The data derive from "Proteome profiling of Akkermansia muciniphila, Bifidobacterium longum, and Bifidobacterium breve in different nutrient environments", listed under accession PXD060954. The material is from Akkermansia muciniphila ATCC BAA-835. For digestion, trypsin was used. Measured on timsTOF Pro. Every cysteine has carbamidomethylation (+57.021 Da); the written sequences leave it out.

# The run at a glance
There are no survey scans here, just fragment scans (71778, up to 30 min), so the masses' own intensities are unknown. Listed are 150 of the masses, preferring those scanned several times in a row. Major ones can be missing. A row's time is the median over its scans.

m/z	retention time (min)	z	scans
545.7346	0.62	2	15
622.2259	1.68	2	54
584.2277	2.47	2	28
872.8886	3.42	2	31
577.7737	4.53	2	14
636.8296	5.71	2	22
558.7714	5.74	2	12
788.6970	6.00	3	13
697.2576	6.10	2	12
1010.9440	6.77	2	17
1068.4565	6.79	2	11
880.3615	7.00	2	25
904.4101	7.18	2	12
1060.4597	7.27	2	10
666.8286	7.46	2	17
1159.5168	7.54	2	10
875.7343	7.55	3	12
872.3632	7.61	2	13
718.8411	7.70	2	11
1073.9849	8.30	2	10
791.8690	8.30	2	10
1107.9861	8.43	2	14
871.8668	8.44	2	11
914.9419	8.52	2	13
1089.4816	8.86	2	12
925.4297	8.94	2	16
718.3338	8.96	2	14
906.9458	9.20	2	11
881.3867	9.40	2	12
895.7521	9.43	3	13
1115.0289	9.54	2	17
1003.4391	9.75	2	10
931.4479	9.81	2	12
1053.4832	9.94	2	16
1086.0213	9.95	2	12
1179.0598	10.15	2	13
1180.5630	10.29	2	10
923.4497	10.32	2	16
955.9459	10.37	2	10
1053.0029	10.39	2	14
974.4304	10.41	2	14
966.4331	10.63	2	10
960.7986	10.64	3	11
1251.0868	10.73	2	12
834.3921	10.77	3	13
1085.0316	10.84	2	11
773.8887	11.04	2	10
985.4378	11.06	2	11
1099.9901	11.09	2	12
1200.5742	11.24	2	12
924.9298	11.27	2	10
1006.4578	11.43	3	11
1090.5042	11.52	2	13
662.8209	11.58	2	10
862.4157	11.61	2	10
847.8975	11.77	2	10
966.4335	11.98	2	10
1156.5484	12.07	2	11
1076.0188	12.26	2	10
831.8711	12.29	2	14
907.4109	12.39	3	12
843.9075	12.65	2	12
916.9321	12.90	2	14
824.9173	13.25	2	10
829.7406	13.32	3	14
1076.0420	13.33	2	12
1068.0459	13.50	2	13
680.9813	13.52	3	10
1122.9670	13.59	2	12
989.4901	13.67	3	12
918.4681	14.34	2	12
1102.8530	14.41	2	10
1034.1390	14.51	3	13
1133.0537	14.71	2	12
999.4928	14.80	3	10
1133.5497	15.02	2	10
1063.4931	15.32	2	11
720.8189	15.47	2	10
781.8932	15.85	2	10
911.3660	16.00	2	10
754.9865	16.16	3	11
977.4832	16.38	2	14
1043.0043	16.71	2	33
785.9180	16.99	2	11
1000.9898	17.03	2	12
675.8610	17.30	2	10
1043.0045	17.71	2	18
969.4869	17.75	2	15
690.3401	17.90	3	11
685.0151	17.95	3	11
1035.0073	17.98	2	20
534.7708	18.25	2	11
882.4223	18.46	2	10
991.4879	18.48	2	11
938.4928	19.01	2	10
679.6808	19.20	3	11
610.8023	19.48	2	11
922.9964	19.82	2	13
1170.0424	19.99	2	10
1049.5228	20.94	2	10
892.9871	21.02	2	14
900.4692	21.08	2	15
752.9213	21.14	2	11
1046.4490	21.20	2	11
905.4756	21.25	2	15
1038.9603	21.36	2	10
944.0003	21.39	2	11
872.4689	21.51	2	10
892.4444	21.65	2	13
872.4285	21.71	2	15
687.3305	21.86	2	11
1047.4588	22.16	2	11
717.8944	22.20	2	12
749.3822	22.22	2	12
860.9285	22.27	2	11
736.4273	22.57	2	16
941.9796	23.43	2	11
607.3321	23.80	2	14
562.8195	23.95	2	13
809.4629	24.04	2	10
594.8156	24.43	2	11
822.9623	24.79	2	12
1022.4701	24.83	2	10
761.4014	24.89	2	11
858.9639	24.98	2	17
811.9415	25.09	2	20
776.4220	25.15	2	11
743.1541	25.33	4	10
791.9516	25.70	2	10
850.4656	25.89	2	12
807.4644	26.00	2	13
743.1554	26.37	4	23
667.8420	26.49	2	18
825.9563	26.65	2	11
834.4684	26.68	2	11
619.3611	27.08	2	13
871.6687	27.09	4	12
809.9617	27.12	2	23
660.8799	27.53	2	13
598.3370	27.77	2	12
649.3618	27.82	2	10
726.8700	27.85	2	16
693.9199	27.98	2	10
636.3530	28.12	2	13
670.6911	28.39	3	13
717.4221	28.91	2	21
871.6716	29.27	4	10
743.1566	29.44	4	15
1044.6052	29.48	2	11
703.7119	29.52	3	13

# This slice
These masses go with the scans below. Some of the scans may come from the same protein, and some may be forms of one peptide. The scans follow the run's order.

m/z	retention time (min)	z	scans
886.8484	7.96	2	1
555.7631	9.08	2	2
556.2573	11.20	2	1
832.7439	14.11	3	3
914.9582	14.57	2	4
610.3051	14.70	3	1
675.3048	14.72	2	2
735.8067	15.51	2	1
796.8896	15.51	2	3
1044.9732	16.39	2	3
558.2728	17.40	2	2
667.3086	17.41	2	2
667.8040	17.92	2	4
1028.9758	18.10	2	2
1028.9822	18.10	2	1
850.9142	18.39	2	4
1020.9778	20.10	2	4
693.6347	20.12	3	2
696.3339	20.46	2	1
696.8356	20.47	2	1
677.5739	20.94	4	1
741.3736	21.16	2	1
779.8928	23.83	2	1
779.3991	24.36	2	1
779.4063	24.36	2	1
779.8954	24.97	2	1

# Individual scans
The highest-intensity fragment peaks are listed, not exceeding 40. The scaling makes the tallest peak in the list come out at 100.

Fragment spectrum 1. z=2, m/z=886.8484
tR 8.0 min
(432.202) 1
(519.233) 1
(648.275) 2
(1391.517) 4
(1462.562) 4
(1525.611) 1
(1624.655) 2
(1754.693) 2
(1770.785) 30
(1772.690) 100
Call: FYAHESCGQCTPCR (fairly confident, 90%)
Protein: NADH dehydrogenase (Quinone) (Amuc_1612, B2ULY8)
Ions assigned: {"parent+": 1772.690, "y11+": 1391.517, "y12+": 1462.562, "b5+": 648.275, "b4+": 519.233, "y3+": 432.202}

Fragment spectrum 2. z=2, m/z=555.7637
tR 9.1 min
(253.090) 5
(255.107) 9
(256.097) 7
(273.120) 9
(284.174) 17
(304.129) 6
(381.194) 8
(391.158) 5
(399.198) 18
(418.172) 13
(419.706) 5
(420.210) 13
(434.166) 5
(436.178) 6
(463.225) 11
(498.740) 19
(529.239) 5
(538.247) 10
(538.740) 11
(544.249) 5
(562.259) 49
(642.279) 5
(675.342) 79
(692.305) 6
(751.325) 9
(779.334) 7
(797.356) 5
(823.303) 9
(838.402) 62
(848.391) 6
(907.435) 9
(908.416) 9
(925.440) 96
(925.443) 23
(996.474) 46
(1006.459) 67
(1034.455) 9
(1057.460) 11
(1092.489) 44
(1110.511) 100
Call: NASYLYDHK (confident, 99%)
Protein: Nitroreductase (Amuc_0248, B2UME2)
Ions assigned: {"parent+": 1110.511, "y7+": 925.440, "y5+": 675.342, "y6+": 838.402, "y4+": 562.259, "y8+": 996.474, "y8++": 498.740, "y3+": 399.198, "y2+": 284.174, "b4-H2O+": 418.172, "y7++": 463.225, "b3-H2O+": 255.107, "y7-H2O+": 907.435, "b3+": 273.120, "y7-NH3+": 908.416, "y3-H2O+": 381.194, "b3-NH3+": 256.097, "b4+": 436.178, "y4-H2O+": 544.249, "internal-LYDH": 529.239, "internal-DH": 253.090, "y6++": 419.706}

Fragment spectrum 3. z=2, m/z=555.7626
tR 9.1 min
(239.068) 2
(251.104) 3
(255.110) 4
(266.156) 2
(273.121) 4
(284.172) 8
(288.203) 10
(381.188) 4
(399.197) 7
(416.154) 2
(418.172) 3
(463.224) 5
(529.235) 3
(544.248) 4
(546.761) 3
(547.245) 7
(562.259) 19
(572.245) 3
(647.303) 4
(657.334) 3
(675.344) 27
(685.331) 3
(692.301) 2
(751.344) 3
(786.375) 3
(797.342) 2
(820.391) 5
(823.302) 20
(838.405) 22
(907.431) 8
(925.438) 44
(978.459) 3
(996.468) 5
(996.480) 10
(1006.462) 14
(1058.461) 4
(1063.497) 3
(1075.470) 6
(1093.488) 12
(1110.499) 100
The same precursor as scan 2 and at about the same time. Shared peaks include scan 2's y2+, y3+, y4+, y5+, y6+, y7+, y7++ and y8+.
Call: NASYLYDHK (confident, 99%)
Protein: Nitroreductase (Amuc_0248, B2UME2)
Ions assigned: {"y7+": 925.438, "y5+": 675.344, "y6+": 838.405, "y4+": 562.259, "y8+": 996.480, "y7-H2O+": 907.431, "y2+": 284.172, "y3+": 399.197, "parent-NH3++": 547.245, "y7++": 463.224, "y6-H2O+": 820.391, "b3-H2O+": 255.110, "y4-H2O+": 544.248, "b3+": 273.121, "y3-H2O+": 381.188, "internal-SY": 251.104, "b4-H2O+": 418.172, "internal-LYDH": 529.235, "parent-H2O++": 546.761, "y8-H2O+": 978.459, "y5-H2O+": 657.334, "internal-YDH": 416.154}

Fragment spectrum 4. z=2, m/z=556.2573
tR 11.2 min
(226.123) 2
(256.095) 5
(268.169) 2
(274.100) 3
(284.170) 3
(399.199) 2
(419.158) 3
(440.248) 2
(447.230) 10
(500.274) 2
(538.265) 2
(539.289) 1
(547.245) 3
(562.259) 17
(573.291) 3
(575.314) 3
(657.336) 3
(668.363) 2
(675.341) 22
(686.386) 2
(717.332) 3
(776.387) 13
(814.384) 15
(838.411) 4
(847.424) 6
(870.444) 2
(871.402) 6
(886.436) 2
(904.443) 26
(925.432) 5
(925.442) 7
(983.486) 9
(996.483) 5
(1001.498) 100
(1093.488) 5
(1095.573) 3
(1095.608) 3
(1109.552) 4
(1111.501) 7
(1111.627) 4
Call: DASYLYDHK (confident, 99%)
Protein: Nitroreductase (Amuc_0248, B2UME2) (or a close relative)
Ions assigned: {"y5+": 675.341, "y4+": 562.259, "parent+": 1111.501, "y7+": 925.442, "y8+": 996.483, "b3-H2O+": 256.095, "y6+": 838.411, "b4-H2O+": 419.158, "parent-H2O++": 547.245, "b3+": 274.100, "y5-H2O+": 657.336, "y2+": 284.170, "y3+": 399.199}

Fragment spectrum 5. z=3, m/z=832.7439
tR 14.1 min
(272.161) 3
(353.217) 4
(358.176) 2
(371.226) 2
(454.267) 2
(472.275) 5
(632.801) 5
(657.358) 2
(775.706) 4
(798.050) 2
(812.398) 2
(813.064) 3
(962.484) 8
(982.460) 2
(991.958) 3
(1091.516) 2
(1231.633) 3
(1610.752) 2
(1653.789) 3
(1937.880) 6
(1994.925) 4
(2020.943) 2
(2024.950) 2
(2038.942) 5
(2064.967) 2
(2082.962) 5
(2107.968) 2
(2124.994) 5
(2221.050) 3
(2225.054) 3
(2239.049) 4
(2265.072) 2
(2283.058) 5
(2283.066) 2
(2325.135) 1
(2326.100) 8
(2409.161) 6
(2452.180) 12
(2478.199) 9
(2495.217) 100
Call: none found

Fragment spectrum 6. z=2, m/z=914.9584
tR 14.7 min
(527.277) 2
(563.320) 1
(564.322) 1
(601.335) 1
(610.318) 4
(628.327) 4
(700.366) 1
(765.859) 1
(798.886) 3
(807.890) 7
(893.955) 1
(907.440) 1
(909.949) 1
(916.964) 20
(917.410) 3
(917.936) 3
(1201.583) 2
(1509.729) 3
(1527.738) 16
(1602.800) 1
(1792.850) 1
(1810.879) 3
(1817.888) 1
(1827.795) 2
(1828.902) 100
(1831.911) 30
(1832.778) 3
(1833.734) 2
Call: LTSPQTPMLCHPVGYK (fairly confident, 90%)
Protein: Nitroreductase (Amuc_0248, B2UME2)
Ions assigned: {"parent+": 1828.902, "y13+": 1527.738, "y14++": 807.890, "b6+": 628.327, "b6-H2O+": 610.318, "y14-H2O++": 798.886, "y13-H2O+": 1509.729, "b5+": 527.277, "y10+": 1201.583, "y6+": 700.366, "y5+": 563.320}

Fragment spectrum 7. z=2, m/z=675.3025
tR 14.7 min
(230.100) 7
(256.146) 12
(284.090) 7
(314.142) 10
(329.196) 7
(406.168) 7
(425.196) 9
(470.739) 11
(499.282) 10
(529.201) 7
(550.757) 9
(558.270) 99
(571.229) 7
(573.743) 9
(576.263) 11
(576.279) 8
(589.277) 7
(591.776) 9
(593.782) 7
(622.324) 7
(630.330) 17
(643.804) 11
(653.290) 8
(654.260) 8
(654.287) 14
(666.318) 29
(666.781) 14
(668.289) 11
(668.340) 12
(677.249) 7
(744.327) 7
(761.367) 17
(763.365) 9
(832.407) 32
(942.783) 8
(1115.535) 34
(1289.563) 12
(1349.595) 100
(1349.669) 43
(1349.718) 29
Call: SM(ox)PWAMNNINR (fairly confident, 90%)
Protein: NADH dehydrogenase (Quinone) (Amuc_1612, B2ULY8)
Ions assigned: {"parent+": 1349.595, "y9++": 558.270, "y9+": 1115.535, "y7+": 832.407, "y6+": 761.367, "y5+": 630.330, "b5-H2O+": 571.229}

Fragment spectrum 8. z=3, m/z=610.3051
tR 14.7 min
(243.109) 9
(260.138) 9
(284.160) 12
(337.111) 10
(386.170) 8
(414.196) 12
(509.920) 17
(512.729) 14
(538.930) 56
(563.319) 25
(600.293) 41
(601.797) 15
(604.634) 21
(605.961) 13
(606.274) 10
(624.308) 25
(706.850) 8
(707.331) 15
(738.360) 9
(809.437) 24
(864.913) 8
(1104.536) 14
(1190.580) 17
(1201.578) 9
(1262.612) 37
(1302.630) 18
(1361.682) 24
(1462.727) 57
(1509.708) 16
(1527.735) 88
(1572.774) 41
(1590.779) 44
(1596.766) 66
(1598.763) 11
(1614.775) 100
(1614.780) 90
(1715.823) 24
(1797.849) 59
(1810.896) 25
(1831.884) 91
Same neutral mass as scan 6, in a different charge state and at about the same time. The peaks in common include scan 6's y5+, y10+ and y13+.
Call: LTSPQTPMLCHPVGYK (confident, 99%)
Protein: Nitroreductase (Amuc_0248, B2UME2)
Ions assigned: {"y14+": 1614.775, "y13+": 1527.735, "y14-H2O+": 1596.766, "b13+": 1462.727, "y14+++": 538.930, "y5+": 563.319, "y15+": 1715.823, "parent-NH3+++": 604.634, "y11+": 1302.630, "y13+++": 509.920, "y13-H2O+": 1509.708, "y12-NH3++": 707.331, "y9+": 1104.536, "internal-TSPQ": 414.196, "b3-H2O+": 284.160, "y10+": 1201.578, "y12-H2O++": 706.850}

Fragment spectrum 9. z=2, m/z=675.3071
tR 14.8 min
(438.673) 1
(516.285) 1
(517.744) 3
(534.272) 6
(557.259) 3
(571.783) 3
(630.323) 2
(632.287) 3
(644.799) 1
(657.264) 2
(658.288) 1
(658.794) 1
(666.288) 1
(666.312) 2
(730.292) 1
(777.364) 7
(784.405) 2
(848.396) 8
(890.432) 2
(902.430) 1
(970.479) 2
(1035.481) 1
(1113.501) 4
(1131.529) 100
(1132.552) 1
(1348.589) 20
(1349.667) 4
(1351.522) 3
Call: SMPWAM(ox)NNINR (confident, 99%)
Protein: NADH dehydrogenase (Quinone) (Amuc_1612, B2ULY8)
Ions assigned: {"y9+": 1131.529, "y7+": 848.396, "y6+": 777.364, "y8++": 517.744, "y7-CH4SO+": 784.405, "y8-CH4SO+": 970.479, "y5+": 630.323, "internal-PWAM(ox)NN": 730.292, "parent-H2O++": 666.288, "y4+": 516.285}

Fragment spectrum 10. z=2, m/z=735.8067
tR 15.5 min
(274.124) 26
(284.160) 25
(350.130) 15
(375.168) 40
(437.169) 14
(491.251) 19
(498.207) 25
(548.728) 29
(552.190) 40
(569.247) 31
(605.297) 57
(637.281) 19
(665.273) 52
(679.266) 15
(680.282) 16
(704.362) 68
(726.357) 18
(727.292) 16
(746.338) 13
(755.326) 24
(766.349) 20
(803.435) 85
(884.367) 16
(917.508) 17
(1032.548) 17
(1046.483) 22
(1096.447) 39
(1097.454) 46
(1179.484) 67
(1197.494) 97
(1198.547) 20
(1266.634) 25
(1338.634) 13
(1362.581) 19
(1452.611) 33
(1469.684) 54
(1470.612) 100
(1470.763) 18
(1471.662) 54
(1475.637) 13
Call: ICTPDEWAYCR (confident, 99%)
Protein: Holo-[acyl-carrier-protein] synthase (acpS, B2URE8)
Ions assigned: {"parent+": 1470.612, "y9+": 1197.494, "y9-H2O+": 1179.484, "y8+ M+1": 1097.454, "b3+": 375.168, "y8+": 1096.447, "y4+": 569.247, "y8++": 548.728, "b2+": 274.124, "y3+": 498.207, "y5+": 755.326, "y6+": 884.367, "parent-NH3++": 727.292, "y10++": 679.266}
Probable co-eluting peptide: SDFSDIVVNSQTR [z=2] - b5+ 552.190, y5+ 605.297, b6+ 665.273, y6+ 704.362, y7+ 803.435

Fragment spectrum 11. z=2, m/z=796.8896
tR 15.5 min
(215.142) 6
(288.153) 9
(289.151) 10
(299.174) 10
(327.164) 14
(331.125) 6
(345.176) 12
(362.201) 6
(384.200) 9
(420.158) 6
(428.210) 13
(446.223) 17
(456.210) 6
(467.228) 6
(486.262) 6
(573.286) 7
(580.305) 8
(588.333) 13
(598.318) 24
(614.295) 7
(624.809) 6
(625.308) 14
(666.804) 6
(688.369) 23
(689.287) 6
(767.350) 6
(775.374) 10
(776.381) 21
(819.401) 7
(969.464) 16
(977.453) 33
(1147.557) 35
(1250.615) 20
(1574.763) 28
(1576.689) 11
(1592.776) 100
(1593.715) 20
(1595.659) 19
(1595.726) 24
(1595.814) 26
Call: SASVTGLDSSPEMIAK (fairly confident, 90%)
Protein: Methyltransferase type 11 (Amuc_1742, B2UMK4)
Ions assigned: {"parent+": 1592.776, "y11+": 1147.557, "y9+": 977.453, "b7-H2O+": 598.318, "y6+": 688.369, "b5+": 446.223, "b4-H2O+": 327.164, "b5-H2O+": 428.210, "b4+": 345.176, "internal-SVT": 288.153, "y12++": 624.809}

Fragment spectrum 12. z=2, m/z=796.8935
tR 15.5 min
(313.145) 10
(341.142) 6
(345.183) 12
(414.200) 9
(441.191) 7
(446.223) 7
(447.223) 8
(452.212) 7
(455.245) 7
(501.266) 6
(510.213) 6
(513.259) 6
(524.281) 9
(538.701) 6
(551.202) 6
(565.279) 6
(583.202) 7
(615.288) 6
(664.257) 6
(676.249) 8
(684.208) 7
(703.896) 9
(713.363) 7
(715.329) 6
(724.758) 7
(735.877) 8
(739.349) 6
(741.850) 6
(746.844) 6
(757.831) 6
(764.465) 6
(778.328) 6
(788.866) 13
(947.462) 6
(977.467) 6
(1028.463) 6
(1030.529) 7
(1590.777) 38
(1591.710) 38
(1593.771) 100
The same precursor as scan 11 and at about the same time. Recurring here: that scan's b4+, b5+ and y9+.
Call: SASVTGLDSSPEMIAK (tentative, 60%); other (tentative, 40%)
Protein: Methyltransferase type 11 (Amuc_1742, B2UMK4), if the peptide is right
Ions assigned: {"b4+": 345.183, "b5+": 446.223, "y11-H2O++": 565.279, "y9+": 977.467}

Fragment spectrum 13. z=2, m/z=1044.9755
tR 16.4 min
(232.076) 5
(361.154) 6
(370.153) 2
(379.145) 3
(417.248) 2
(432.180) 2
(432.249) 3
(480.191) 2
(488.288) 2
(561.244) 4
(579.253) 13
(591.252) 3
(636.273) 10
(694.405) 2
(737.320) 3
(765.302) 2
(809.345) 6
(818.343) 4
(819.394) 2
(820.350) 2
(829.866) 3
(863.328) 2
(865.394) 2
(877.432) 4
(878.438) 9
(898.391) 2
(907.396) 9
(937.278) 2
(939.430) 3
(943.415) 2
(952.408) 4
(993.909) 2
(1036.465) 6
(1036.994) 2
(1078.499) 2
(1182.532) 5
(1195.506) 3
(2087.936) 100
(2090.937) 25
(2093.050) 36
Call: TVCAFGEAASW(diox)PTQAM(ox)VSK (doubtful, 35%); other (leaning, 65%)
Protein: NADH dehydrogenase (Quinone) (Amuc_1612, B2ULY8), if the peptide is right
Ions assigned: {"b5+": 579.253, "b6+": 636.273, "b9+": 907.396, "b3+": 361.154, "y10+": 1182.532, "y8+": 877.432, "b5-H2O+": 561.244, "b8-H2O+": 818.343}

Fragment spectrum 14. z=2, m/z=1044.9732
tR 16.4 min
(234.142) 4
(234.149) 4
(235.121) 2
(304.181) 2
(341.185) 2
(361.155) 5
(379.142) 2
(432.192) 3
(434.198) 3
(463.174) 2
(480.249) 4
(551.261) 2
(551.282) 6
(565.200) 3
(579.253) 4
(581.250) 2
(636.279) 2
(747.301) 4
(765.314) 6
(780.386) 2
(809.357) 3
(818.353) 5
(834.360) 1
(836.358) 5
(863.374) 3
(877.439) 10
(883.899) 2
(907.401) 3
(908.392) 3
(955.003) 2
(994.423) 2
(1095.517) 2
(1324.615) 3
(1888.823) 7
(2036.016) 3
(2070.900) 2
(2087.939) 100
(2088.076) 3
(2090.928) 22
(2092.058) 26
Call: TVCAFGEAASW(diox)PTQAM(ox)VSK (fairly confident, 90%)
Protein: NADH dehydrogenase (Quinone) (Amuc_1612, B2ULY8)
Ions assigned: {"y8+": 877.439, "y17+": 1888.823, "b7+": 765.314, "y5+": 551.282, "b8+": 836.358, "b8-H2O+": 818.353, "b3+": 361.155, "y2+": 234.142, "b5+": 579.253, "b7-H2O+": 747.301, "y4+": 480.249, "y12+": 1324.615, "b4+": 432.192, "b9+": 907.401, "y7+": 780.386, "a5+": 551.261, "b10+": 994.423, "b6+": 636.279, "y9+": 1095.517, "internal-CAF": 379.142}

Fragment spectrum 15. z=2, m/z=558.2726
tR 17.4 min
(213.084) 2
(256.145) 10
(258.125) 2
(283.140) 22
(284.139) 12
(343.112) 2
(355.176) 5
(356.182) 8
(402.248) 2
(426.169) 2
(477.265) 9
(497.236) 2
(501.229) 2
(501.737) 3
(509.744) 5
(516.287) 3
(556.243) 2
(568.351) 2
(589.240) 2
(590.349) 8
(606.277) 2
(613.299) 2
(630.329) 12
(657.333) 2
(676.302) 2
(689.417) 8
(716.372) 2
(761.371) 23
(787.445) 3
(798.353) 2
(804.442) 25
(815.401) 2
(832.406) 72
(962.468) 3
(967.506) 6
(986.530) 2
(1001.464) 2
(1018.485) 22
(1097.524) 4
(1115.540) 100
Relative to scan 7, the neutral mass is about 234.06 Da lighter. Recurring here: scan 7's y5+, y6+ and y7+.
Call: PWAMNNINR (confident, 99%)
Protein: NADH dehydrogenase (Quinone) (Amuc_1612, B2ULY8)
Ions assigned: {"parent+": 1115.540, "y7+": 832.406, "y6+": 761.371, "y8+": 1018.485, "y5+": 630.329, "b2+": 284.139, "a2+": 256.145, "y8++": 509.744, "b3+": 355.176, "y4+": 516.287, "internal-WA": 258.125, "y5-NH3+": 613.299, "y3+": 402.248, "y8-NH3+": 1001.464, "y8-NH3++": 501.229}

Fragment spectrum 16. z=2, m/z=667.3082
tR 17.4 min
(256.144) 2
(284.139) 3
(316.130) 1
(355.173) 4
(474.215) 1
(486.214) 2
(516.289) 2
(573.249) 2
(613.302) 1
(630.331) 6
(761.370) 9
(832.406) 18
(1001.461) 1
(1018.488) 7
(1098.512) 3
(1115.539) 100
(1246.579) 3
Against scan 7, the neutral mass is about 15.99 Da lighter. Recurring here: scan 7's y5+, y6+, y7+ and y9+.
Call: SMPWAMNNINR (confident, 99%)
Protein: NADH dehydrogenase (Quinone) (Amuc_1612, B2ULY8)
Ions assigned: {"y9+": 1115.539, "y7+": 832.406, "y6+": 761.370, "y8+": 1018.488, "y5+": 630.331, "internal-PWA": 355.173, "internal-PW": 284.139, "y9-NH3+": 1098.512, "y10+": 1246.579, "internal-PW-CO": 256.144, "y4+": 516.289, "b5+": 573.249, "internal-MPWA": 486.214, "y8-NH3+": 1001.461, "y5-NH3+": 613.302, "b3+": 316.130}

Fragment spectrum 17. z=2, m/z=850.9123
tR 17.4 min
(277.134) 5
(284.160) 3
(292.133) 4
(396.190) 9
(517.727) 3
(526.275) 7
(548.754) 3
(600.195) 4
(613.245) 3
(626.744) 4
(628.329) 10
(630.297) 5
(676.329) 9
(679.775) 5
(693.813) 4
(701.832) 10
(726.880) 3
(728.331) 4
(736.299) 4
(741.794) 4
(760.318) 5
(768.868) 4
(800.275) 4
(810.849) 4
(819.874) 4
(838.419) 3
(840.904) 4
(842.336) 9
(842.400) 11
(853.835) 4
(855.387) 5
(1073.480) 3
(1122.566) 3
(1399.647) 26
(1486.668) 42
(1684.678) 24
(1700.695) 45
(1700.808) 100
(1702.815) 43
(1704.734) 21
Call: LTSPQTPMLCHPVGY (tentative, 45%); other (tentative, 55%)
Protein: Nitroreductase (Amuc_0248, B2UME2), if the peptide is right
Ions assigned: {"parent+": 1700.808, "y13+": 1486.668, "y12+": 1399.647, "parent-NH3++": 842.400, "b6+": 628.329, "b3-H2O+": 284.160, "y9+": 1073.480, "b8-H2O+": 838.419}

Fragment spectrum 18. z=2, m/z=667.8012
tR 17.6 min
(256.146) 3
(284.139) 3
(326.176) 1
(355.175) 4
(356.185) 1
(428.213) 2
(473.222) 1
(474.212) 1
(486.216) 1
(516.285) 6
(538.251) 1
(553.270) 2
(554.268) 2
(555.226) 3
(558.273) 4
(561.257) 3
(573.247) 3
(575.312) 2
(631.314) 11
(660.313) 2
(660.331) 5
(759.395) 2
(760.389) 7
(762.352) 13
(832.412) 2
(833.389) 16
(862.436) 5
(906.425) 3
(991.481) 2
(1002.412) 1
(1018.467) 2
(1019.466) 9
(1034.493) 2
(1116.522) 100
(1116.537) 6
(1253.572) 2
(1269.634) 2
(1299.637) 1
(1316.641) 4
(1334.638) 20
Compared with scan 16, the neutral mass is about 0.99 Da heavier. Shared peaks include scan 16's b5+ and y4+. Shifted by that mass: that scan's y5+ to 631.314, y6+ to 762.352, y7+ to 833.389, y8+ to 1019.466, y9+ to 1116.522.
Call: SMPWAMN(deam)NINR (fairly confident, 95%)
Protein: NADH dehydrogenase (Quinone) (Amuc_1612, B2ULY8)
Ions assigned: {"y9+": 1116.522, "y7+": 833.389, "y6+": 762.352, "y5+": 631.314, "y8+": 1019.466, "y4+": 516.285, "internal-PWA": 355.175, "internal-PW": 284.139, "b5+": 573.247, "internal-MPWA": 486.216}

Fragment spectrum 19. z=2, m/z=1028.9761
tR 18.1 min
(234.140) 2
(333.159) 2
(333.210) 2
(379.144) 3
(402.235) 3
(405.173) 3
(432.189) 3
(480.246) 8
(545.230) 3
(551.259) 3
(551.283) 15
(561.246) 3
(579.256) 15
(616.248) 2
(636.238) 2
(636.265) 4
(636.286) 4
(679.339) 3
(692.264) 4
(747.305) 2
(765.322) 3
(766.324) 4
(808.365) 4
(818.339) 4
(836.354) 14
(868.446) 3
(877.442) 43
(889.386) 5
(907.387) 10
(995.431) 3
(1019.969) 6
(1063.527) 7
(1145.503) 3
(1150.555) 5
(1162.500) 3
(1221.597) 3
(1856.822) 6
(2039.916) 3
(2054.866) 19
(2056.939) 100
Against scan 14, this peptide measures about 31.99 Da lighter. Shared peaks include scan 14's b6+, b7+, b8+, b9+, y2+, y4+, y5+ and y8+. Shifted by that mass: scan 14's y9+ to 1063.527, y17+ to 1856.822.
Call: TVCAFGEAASWPTQAM(ox)VSK (confident, 99%)
Protein: NADH dehydrogenase (Quinone) (Amuc_1612, B2ULY8)
Ions assigned: {"parent+": 2056.939, "y8+": 877.442, "b5+": 579.256, "y5+": 551.283, "b8+": 836.354, "b9+": 907.387, "y4+": 480.246, "y9+": 1063.527, "y17+": 1856.822, "parent-H2O++": 1019.969, "b9-H2O+": 889.386, "y10+": 1150.555, "a8+": 808.365, "b8-H2O+": 818.339, "b6+": 636.286, "b7+": 765.322, "b5-H2O+": 561.246, "internal-CAF": 379.144, "y6+": 679.339, "internal-AFGE": 405.173, "a5+": 551.259, "b11-H2O+": 1162.500, "y11+": 1221.597, "b4+": 432.189, "a3+": 333.159, "y3+": 333.210, "b7-H2O+": 747.305, "y2+": 234.140}

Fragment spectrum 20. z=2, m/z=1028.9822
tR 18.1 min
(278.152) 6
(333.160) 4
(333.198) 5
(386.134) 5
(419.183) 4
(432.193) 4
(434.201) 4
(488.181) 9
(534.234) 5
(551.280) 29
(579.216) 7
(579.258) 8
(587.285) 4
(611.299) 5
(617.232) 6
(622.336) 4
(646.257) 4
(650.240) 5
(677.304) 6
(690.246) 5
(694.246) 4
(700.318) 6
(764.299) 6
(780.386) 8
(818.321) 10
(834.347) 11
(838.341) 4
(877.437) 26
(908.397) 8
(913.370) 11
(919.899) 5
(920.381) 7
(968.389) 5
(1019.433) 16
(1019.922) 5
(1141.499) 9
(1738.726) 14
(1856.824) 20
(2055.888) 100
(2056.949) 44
Same precursor as scan 19 and at about the same time. Recurring here: scan 19's b4+, b5+, y5+, y8+ and y17+.
Call: TVCAFGEAASWPTQAM(ox)VSK (fairly confident, 90%)
Protein: NADH dehydrogenase (Quinone) (Amuc_1612, B2ULY8)
Ions assigned: {"parent+": 2056.949, "y5+": 551.280, "y8+": 877.437, "y17+": 1856.824, "y7+": 780.386, "b5+": 579.258, "y17-H2O++": 919.899, "y11++": 611.299, "a3+": 333.160, "b4+": 432.193}

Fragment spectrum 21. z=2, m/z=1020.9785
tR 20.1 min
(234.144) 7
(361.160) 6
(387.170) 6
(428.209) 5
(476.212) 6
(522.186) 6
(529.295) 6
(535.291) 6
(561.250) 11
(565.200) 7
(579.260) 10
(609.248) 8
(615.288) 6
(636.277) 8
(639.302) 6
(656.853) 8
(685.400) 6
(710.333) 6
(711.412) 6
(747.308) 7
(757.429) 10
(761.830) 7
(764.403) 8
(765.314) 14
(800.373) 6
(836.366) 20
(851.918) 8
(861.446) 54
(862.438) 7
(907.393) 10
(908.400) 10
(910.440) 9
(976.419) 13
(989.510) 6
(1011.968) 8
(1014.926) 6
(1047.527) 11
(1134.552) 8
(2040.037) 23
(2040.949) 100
Against scan 19, this peptide measures about 16.00 Da lighter. The peaks in common include scan 19's b5+, b6+, b7+, b8+, b9+ and y2+. Moved by the same mass: scan 19's y5+ to 535.291, y8+ to 861.446, y9+ to 1047.527, y10+ to 1134.552.
Call: TVCAFGEAASWPTQAMVSK (confident, 99%)
Protein: NADH dehydrogenase (Quinone) (Amuc_1612, B2ULY8)
Ions assigned: {"parent+": 2040.949, "y8+": 861.446, "b8+": 836.366, "b7+": 765.314, "b10-H2O+": 976.419, "b5-H2O+": 561.250, "y9+": 1047.527, "b9+ M+1": 908.400, "b9+": 907.393, "b5+": 579.260, "y10+": 1134.552, "parent-H2O++": 1011.968, "b6+": 636.277, "y7+": 764.403, "b7-H2O+": 747.308, "y2+": 234.144, "y5+": 535.291, "b3+": 361.160}

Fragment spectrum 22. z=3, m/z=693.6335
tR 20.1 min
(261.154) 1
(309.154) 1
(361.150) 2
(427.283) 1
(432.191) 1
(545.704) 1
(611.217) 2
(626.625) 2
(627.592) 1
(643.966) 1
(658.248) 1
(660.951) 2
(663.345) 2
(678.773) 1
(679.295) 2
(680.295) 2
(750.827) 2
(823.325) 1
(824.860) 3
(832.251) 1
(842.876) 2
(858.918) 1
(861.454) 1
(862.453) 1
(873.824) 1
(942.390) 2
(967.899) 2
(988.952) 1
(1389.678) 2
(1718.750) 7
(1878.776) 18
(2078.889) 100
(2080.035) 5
Call: TVCAFGEAASWPTQAMVSK with a calcium ion in place of two protons (+37.947 Da) (unlocalised) (tentative, 40%); other (tentative, 60%)
Protein: NADH dehydrogenase (Quinone) (Amuc_1612, B2ULY8), if the peptide is right
Ions assigned: {"parent+": 2078.889, "y17+": 1878.776, "y16+": 1718.750, "b3+": 361.150, "y14++": 750.827, "y6+": 663.345, "b4+": 432.191, "y8+": 861.454}

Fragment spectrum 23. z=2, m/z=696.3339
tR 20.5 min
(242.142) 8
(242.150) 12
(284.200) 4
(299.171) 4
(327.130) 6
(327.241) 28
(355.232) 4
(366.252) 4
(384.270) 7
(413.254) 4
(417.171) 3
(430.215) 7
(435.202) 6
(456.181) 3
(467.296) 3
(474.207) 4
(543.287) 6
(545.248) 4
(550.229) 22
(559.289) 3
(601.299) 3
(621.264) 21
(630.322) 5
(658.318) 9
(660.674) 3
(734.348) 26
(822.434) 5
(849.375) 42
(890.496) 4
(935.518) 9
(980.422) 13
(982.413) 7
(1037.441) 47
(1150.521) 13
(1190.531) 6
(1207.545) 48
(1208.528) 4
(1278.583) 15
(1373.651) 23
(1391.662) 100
Call: IAGLGMDLADMER (confident, 99%)
Protein: Holo-[acyl-carrier-protein] synthase (acpS, B2URE8)
Ions assigned: {"parent+": 1391.662, "y11+": 1207.545, "y9+": 1037.441, "y7+": 849.375, "a4+": 327.241, "y6+": 734.348, "y4+": 550.229, "y5+": 621.264, "y12+": 1278.583, "y8+": 980.422, "y10+": 1150.521, "b3+": 242.150, "b7+": 658.318, "y3+": 435.202, "y11-NH3+": 1190.531, "b4+": 355.232, "internal-AGLG": 299.171}

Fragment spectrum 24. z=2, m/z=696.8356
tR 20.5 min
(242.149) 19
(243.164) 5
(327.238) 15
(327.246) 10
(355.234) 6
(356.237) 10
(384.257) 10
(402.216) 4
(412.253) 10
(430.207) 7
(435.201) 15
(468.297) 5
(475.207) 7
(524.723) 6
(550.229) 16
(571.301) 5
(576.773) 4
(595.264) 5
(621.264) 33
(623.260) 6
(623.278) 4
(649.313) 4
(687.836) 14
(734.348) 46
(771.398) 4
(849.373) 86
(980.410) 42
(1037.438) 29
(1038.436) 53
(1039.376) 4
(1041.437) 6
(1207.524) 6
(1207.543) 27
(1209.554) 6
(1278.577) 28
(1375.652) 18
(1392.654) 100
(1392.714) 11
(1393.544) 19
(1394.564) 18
Call: IAGLGMDLADMER picked at isotope +1 (confident, 99%)
Protein: Holo-[acyl-carrier-protein] synthase (acpS, B2URE8)
Ions assigned: {"y7+": 849.373, "y9+ M+1": 1038.436, "y6+": 734.348, "y8+": 980.410, "y5+": 621.264, "y9+": 1037.438, "y12+": 1278.577, "y11+": 1207.543, "b3+": 242.149, "y4+": 550.229, "y3+": 435.201, "a4+": 327.238, "b5+": 412.253, "a5+": 384.257, "b4+": 355.234, "y11-H2O++": 595.264, "b8+": 771.398}

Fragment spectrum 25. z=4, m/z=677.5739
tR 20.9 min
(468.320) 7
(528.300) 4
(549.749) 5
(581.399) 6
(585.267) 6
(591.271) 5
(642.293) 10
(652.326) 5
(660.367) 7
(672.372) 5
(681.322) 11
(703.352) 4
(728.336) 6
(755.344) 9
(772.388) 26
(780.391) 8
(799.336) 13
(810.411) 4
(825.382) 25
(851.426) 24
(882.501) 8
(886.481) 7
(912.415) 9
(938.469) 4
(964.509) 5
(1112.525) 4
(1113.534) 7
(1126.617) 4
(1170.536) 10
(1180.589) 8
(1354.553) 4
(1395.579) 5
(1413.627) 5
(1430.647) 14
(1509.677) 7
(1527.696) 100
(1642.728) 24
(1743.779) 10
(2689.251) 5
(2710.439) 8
Call: FKEEFVALTDPFNACLPHTEEGR (confident, 99%)
Protein: NADH dehydrogenase (Quinone) (Amuc_1612, B2ULY8)
Ions assigned: {"y13+": 1527.696, "y7+": 825.382, "y14+": 1642.728, "b7+": 851.426, "y12+": 1430.647, "b5+": 681.322, "y15+": 1743.779, "y11++": 642.293, "y13-H2O++": 755.344, "b10+": 1180.589, "b6+": 780.391, "y13-H2O+": 1509.677, "y10++": 585.267, "y6+": 728.336, "y5+": 591.271, "b8+": 964.509, "y12-NH3+": 1413.627, "y9++": 549.749, "y8+": 938.469}
Probable co-eluting peptide: ILAGIIPIDSGQR [z=2] - b5+ 468.320, b6+ 581.399, y7+ 772.388, y11+ 1126.617

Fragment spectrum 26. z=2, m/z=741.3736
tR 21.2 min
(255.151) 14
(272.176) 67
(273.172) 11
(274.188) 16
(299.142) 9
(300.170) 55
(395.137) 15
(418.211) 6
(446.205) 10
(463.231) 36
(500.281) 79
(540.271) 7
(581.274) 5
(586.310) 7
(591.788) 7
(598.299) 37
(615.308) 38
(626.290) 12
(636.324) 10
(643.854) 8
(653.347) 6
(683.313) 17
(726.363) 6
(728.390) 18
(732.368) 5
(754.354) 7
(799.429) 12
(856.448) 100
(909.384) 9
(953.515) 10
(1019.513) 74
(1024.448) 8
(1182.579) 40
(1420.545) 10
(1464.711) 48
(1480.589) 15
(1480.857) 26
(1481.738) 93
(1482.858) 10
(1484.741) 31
Call: WLYYGALDPEVR (confident, 99%)
Protein: O-antigen ligase-related domain-containing protein (Amuc_0088, B2ULE4)
Ions assigned: {"y8+": 856.448, "parent+": 1481.738, "y4+": 500.281, "y9+": 1019.513, "a2+": 272.176, "b2+": 300.170, "y10+": 1182.579, "y5+": 615.308, "a4+": 598.299, "b3+": 463.231, "y6+": 728.390, "b5+": 683.313, "y2+": 274.188, "y7+": 799.429, "b4+": 626.290, "b6+": 754.354, "y10++": 591.788, "a6+": 726.363, "parent-H2O++": 732.368}

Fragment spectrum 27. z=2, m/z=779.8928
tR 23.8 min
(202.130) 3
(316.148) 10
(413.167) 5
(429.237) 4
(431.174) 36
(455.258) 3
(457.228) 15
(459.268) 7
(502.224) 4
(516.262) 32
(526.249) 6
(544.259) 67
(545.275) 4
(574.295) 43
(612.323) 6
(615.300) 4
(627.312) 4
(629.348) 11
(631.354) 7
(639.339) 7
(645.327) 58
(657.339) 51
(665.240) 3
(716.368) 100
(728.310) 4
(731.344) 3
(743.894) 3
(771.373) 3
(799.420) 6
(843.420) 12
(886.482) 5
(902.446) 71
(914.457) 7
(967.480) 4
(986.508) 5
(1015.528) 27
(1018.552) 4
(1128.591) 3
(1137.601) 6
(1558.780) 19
Call: DLSDLLWAAN(deam)GINR (confident, 98%)
Protein: Nitroreductase (Amuc_0248, B2UME2)
Ions assigned: {"y7+": 716.368, "y8+": 902.446, "b5+": 544.259, "y6+": 645.327, "b6+": 657.339, "y5+": 574.295, "b4+": 431.174, "a5+": 516.262, "y9+": 1015.528, "parent+": 1558.780, "b7+": 843.420, "a6+": 629.348, "b3+": 316.148, "b8+": 914.457, "b6-H2O+": 639.339, "y4+": 459.268, "b5-H2O+": 526.249, "b4-H2O+": 413.167, "b9-H2O+": 967.480, "parent-NH3++": 771.373}

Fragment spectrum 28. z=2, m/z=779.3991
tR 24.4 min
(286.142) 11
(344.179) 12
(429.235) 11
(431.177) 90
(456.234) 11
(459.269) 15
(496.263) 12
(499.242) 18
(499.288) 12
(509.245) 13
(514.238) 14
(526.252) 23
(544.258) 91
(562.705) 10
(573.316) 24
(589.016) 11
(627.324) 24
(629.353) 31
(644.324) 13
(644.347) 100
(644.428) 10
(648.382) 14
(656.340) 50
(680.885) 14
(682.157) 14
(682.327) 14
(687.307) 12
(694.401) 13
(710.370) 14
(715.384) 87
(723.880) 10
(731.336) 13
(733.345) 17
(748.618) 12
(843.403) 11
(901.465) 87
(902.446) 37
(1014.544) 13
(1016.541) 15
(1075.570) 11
Relative to scan 27, this peptide measures about 0.99 Da lighter. Shared peaks include that scan's b4+, b5+ and y4+. Shifted by that mass: scan 27's y5+ to 573.316, y6+ to 644.347, y7+ to 715.384, y8+ to 901.465, y9+ to 1014.544.
Call: DLSDLLWAANGINR (confident, 99%)
Protein: Nitroreductase (Amuc_0248, B2UME2)
Ions assigned: {"y6+": 644.347, "b5+": 544.258, "b4+": 431.177, "y7+": 715.384, "y8+": 901.465, "y12-H2O++": 656.340, "y6-NH3+": 627.324, "y5+": 573.316, "b5-H2O+": 526.252, "y4+": 459.269, "y9+": 1014.544, "internal-LSDL": 429.235}

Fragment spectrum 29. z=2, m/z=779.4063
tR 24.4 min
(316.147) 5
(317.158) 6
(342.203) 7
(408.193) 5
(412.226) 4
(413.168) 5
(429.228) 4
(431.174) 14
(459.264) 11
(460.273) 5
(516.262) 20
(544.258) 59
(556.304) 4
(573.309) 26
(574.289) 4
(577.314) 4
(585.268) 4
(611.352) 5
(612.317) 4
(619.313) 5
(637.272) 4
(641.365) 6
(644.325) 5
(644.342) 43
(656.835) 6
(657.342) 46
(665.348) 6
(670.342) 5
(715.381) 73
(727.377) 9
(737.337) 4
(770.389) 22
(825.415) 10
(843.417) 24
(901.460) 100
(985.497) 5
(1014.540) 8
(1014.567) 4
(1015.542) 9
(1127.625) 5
The same precursor as scan 28 and at about the same time. Shared peaks include scan 28's b4+, b5+, y4+, y5+, y6+, y7+, y8+ and y9+.
Call: DLSDLLWAANGINR (confident, 99%)
Protein: Nitroreductase (Amuc_0248, B2UME2)
Ions assigned: {"y8+": 901.460, "y7+": 715.381, "b5+": 544.258, "b6+": 657.342, "y6+": 644.342, "y5+": 573.309, "b7+": 843.417, "parent-H2O++": 770.389, "a5+": 516.262, "b4+": 431.174, "y4+": 459.264, "b7-H2O+": 825.415, "y9+ M+1": 1015.542, "y9+": 1014.540, "internal-DLL": 342.203, "y12++": 665.348, "y12-NH3++": 656.835, "b3+": 316.147, "y10+": 1127.625, "b9+": 985.497, "b4-H2O+": 413.168}

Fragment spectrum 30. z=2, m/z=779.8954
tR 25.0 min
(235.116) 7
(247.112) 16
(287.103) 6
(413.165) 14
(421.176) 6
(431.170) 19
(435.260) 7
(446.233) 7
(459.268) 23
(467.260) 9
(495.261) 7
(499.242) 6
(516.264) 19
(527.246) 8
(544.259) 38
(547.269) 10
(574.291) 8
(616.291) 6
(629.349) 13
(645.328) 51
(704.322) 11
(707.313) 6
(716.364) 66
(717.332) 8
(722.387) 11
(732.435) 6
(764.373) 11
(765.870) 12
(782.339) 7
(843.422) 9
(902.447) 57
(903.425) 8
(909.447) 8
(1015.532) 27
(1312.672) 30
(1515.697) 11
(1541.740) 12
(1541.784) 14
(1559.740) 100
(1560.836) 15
The same precursor as scan 27. Recurring here: scan 27's b5+, b7+, y4+, y5+, y6+, y7+, y8+ and y9+.
Call: DLSDLLWAAN(deam)GINR (confident, 98%)
Protein: Nitroreductase (Amuc_0248, B2UME2)
Ions assigned: {"y7+": 716.364, "y8+": 902.447, "y6+": 645.328, "b5+": 544.259, "y12-H2O+": 1312.672, "y9+": 1015.532, "y4+": 459.268, "b4+": 431.170, "a5+": 516.264, "b4-H2O+": 413.165, "y13++": 722.387, "b7+": 843.422, "y5+": 574.291}

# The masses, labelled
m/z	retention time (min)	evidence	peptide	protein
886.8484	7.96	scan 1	FYAHESCGQCTPCR	NADH dehydrogenase (Quinone) (B2ULY8)
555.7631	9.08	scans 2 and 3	NASYLYDHK	Nitroreductase (B2UME2)
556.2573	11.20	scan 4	DASYLYDHK	Nitroreductase (B2UME2) (or a close relative)
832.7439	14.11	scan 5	not assigned	-
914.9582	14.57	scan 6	LTSPQTPMLCHPVGYK	Nitroreductase (B2UME2)
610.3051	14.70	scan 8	LTSPQTPMLCHPVGYK	Nitroreductase (B2UME2)
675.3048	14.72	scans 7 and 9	SMPWAM(ox)NNINR	NADH dehydrogenase (Quinone) (B2ULY8)
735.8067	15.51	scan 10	ICTPDEWAYCR	acpS
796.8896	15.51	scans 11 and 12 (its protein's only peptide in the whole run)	SASVTGLDSSPEMIAK	Methyltransferase type 11 (B2UMK4) (rests on one peptide)
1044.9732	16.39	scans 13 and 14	TVCAFGEAASW(diox)PTQAM(ox)VSK	NADH dehydrogenase (Quinone) (B2ULY8)
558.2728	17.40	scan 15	PWAMNNINR	NADH dehydrogenase (Quinone) (B2ULY8)
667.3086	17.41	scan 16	SMPWAMNNINR	NADH dehydrogenase (Quinone) (B2ULY8)
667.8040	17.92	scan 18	SMPWAMN(deam)NINR	NADH dehydrogenase (Quinone) (B2ULY8)
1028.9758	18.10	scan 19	TVCAFGEAASWPTQAM(ox)VSK	NADH dehydrogenase (Quinone) (B2ULY8)
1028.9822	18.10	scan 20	TVCAFGEAASWPTQAM(ox)VSK	NADH dehydrogenase (Quinone) (B2ULY8)
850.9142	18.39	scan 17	LTSPQTPMLCHPVGY (only a guess)	Nitroreductase (B2UME2), if the peptide is right
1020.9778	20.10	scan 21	TVCAFGEAASWPTQAMVSK	NADH dehydrogenase (Quinone) (B2ULY8)
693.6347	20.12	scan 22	TVCAFGEAASWPTQAMVSK with a calcium ion in place of two protons (+37.947 Da) (unlocalised) (only a guess)	NADH dehydrogenase (Quinone) (B2ULY8), if the peptide is right
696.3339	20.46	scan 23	IAGLGMDLADMER	acpS
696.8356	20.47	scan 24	IAGLGMDLADMER picked at isotope +1	acpS
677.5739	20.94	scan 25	FKEEFVALTDPFNACLPHTEEGR	NADH dehydrogenase (Quinone) (B2ULY8)
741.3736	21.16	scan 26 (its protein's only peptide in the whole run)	WLYYGALDPEVR	O-antigen ligase-related domain-containing protein (B2ULE4) (rests on one peptide)
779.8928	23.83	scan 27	DLSDLLWAAN(deam)GINR	Nitroreductase (B2UME2)
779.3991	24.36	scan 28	DLSDLLWAANGINR	Nitroreductase (B2UME2)
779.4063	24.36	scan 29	DLSDLLWAANGINR	Nitroreductase (B2UME2)
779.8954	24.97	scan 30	DLSDLLWAAN(deam)GINR	Nitroreductase (B2UME2)

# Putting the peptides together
- Scans 1, 7, 9, 14, 15, 16, 18, 19, 20, 21 and 25: 5 peptides of NADH dehydrogenase (Quinone) (Amuc_1612, B2ULY8). These scans cover residues 356-380 and 417-458 of its 466 residues. Scans 13 and 22 may belong here too.
- Scans 2, 3, 4, 6, 8, 27, 28, 29 and 30: 4 peptides of Nitroreductase (Amuc_0248, B2UME2). These scans cover residues 60-73, 98-106 and 177-192 of its 193 residues. 1 of the peptides could also come from a close relative. Scan 17 may belong here too.
- Scans 10, 23 and 24: 2 peptides of Holo-[acyl-carrier-protein] synthase (acpS, B2URE8). These scans cover residues 4-16 and 32-42 of its 128 residues.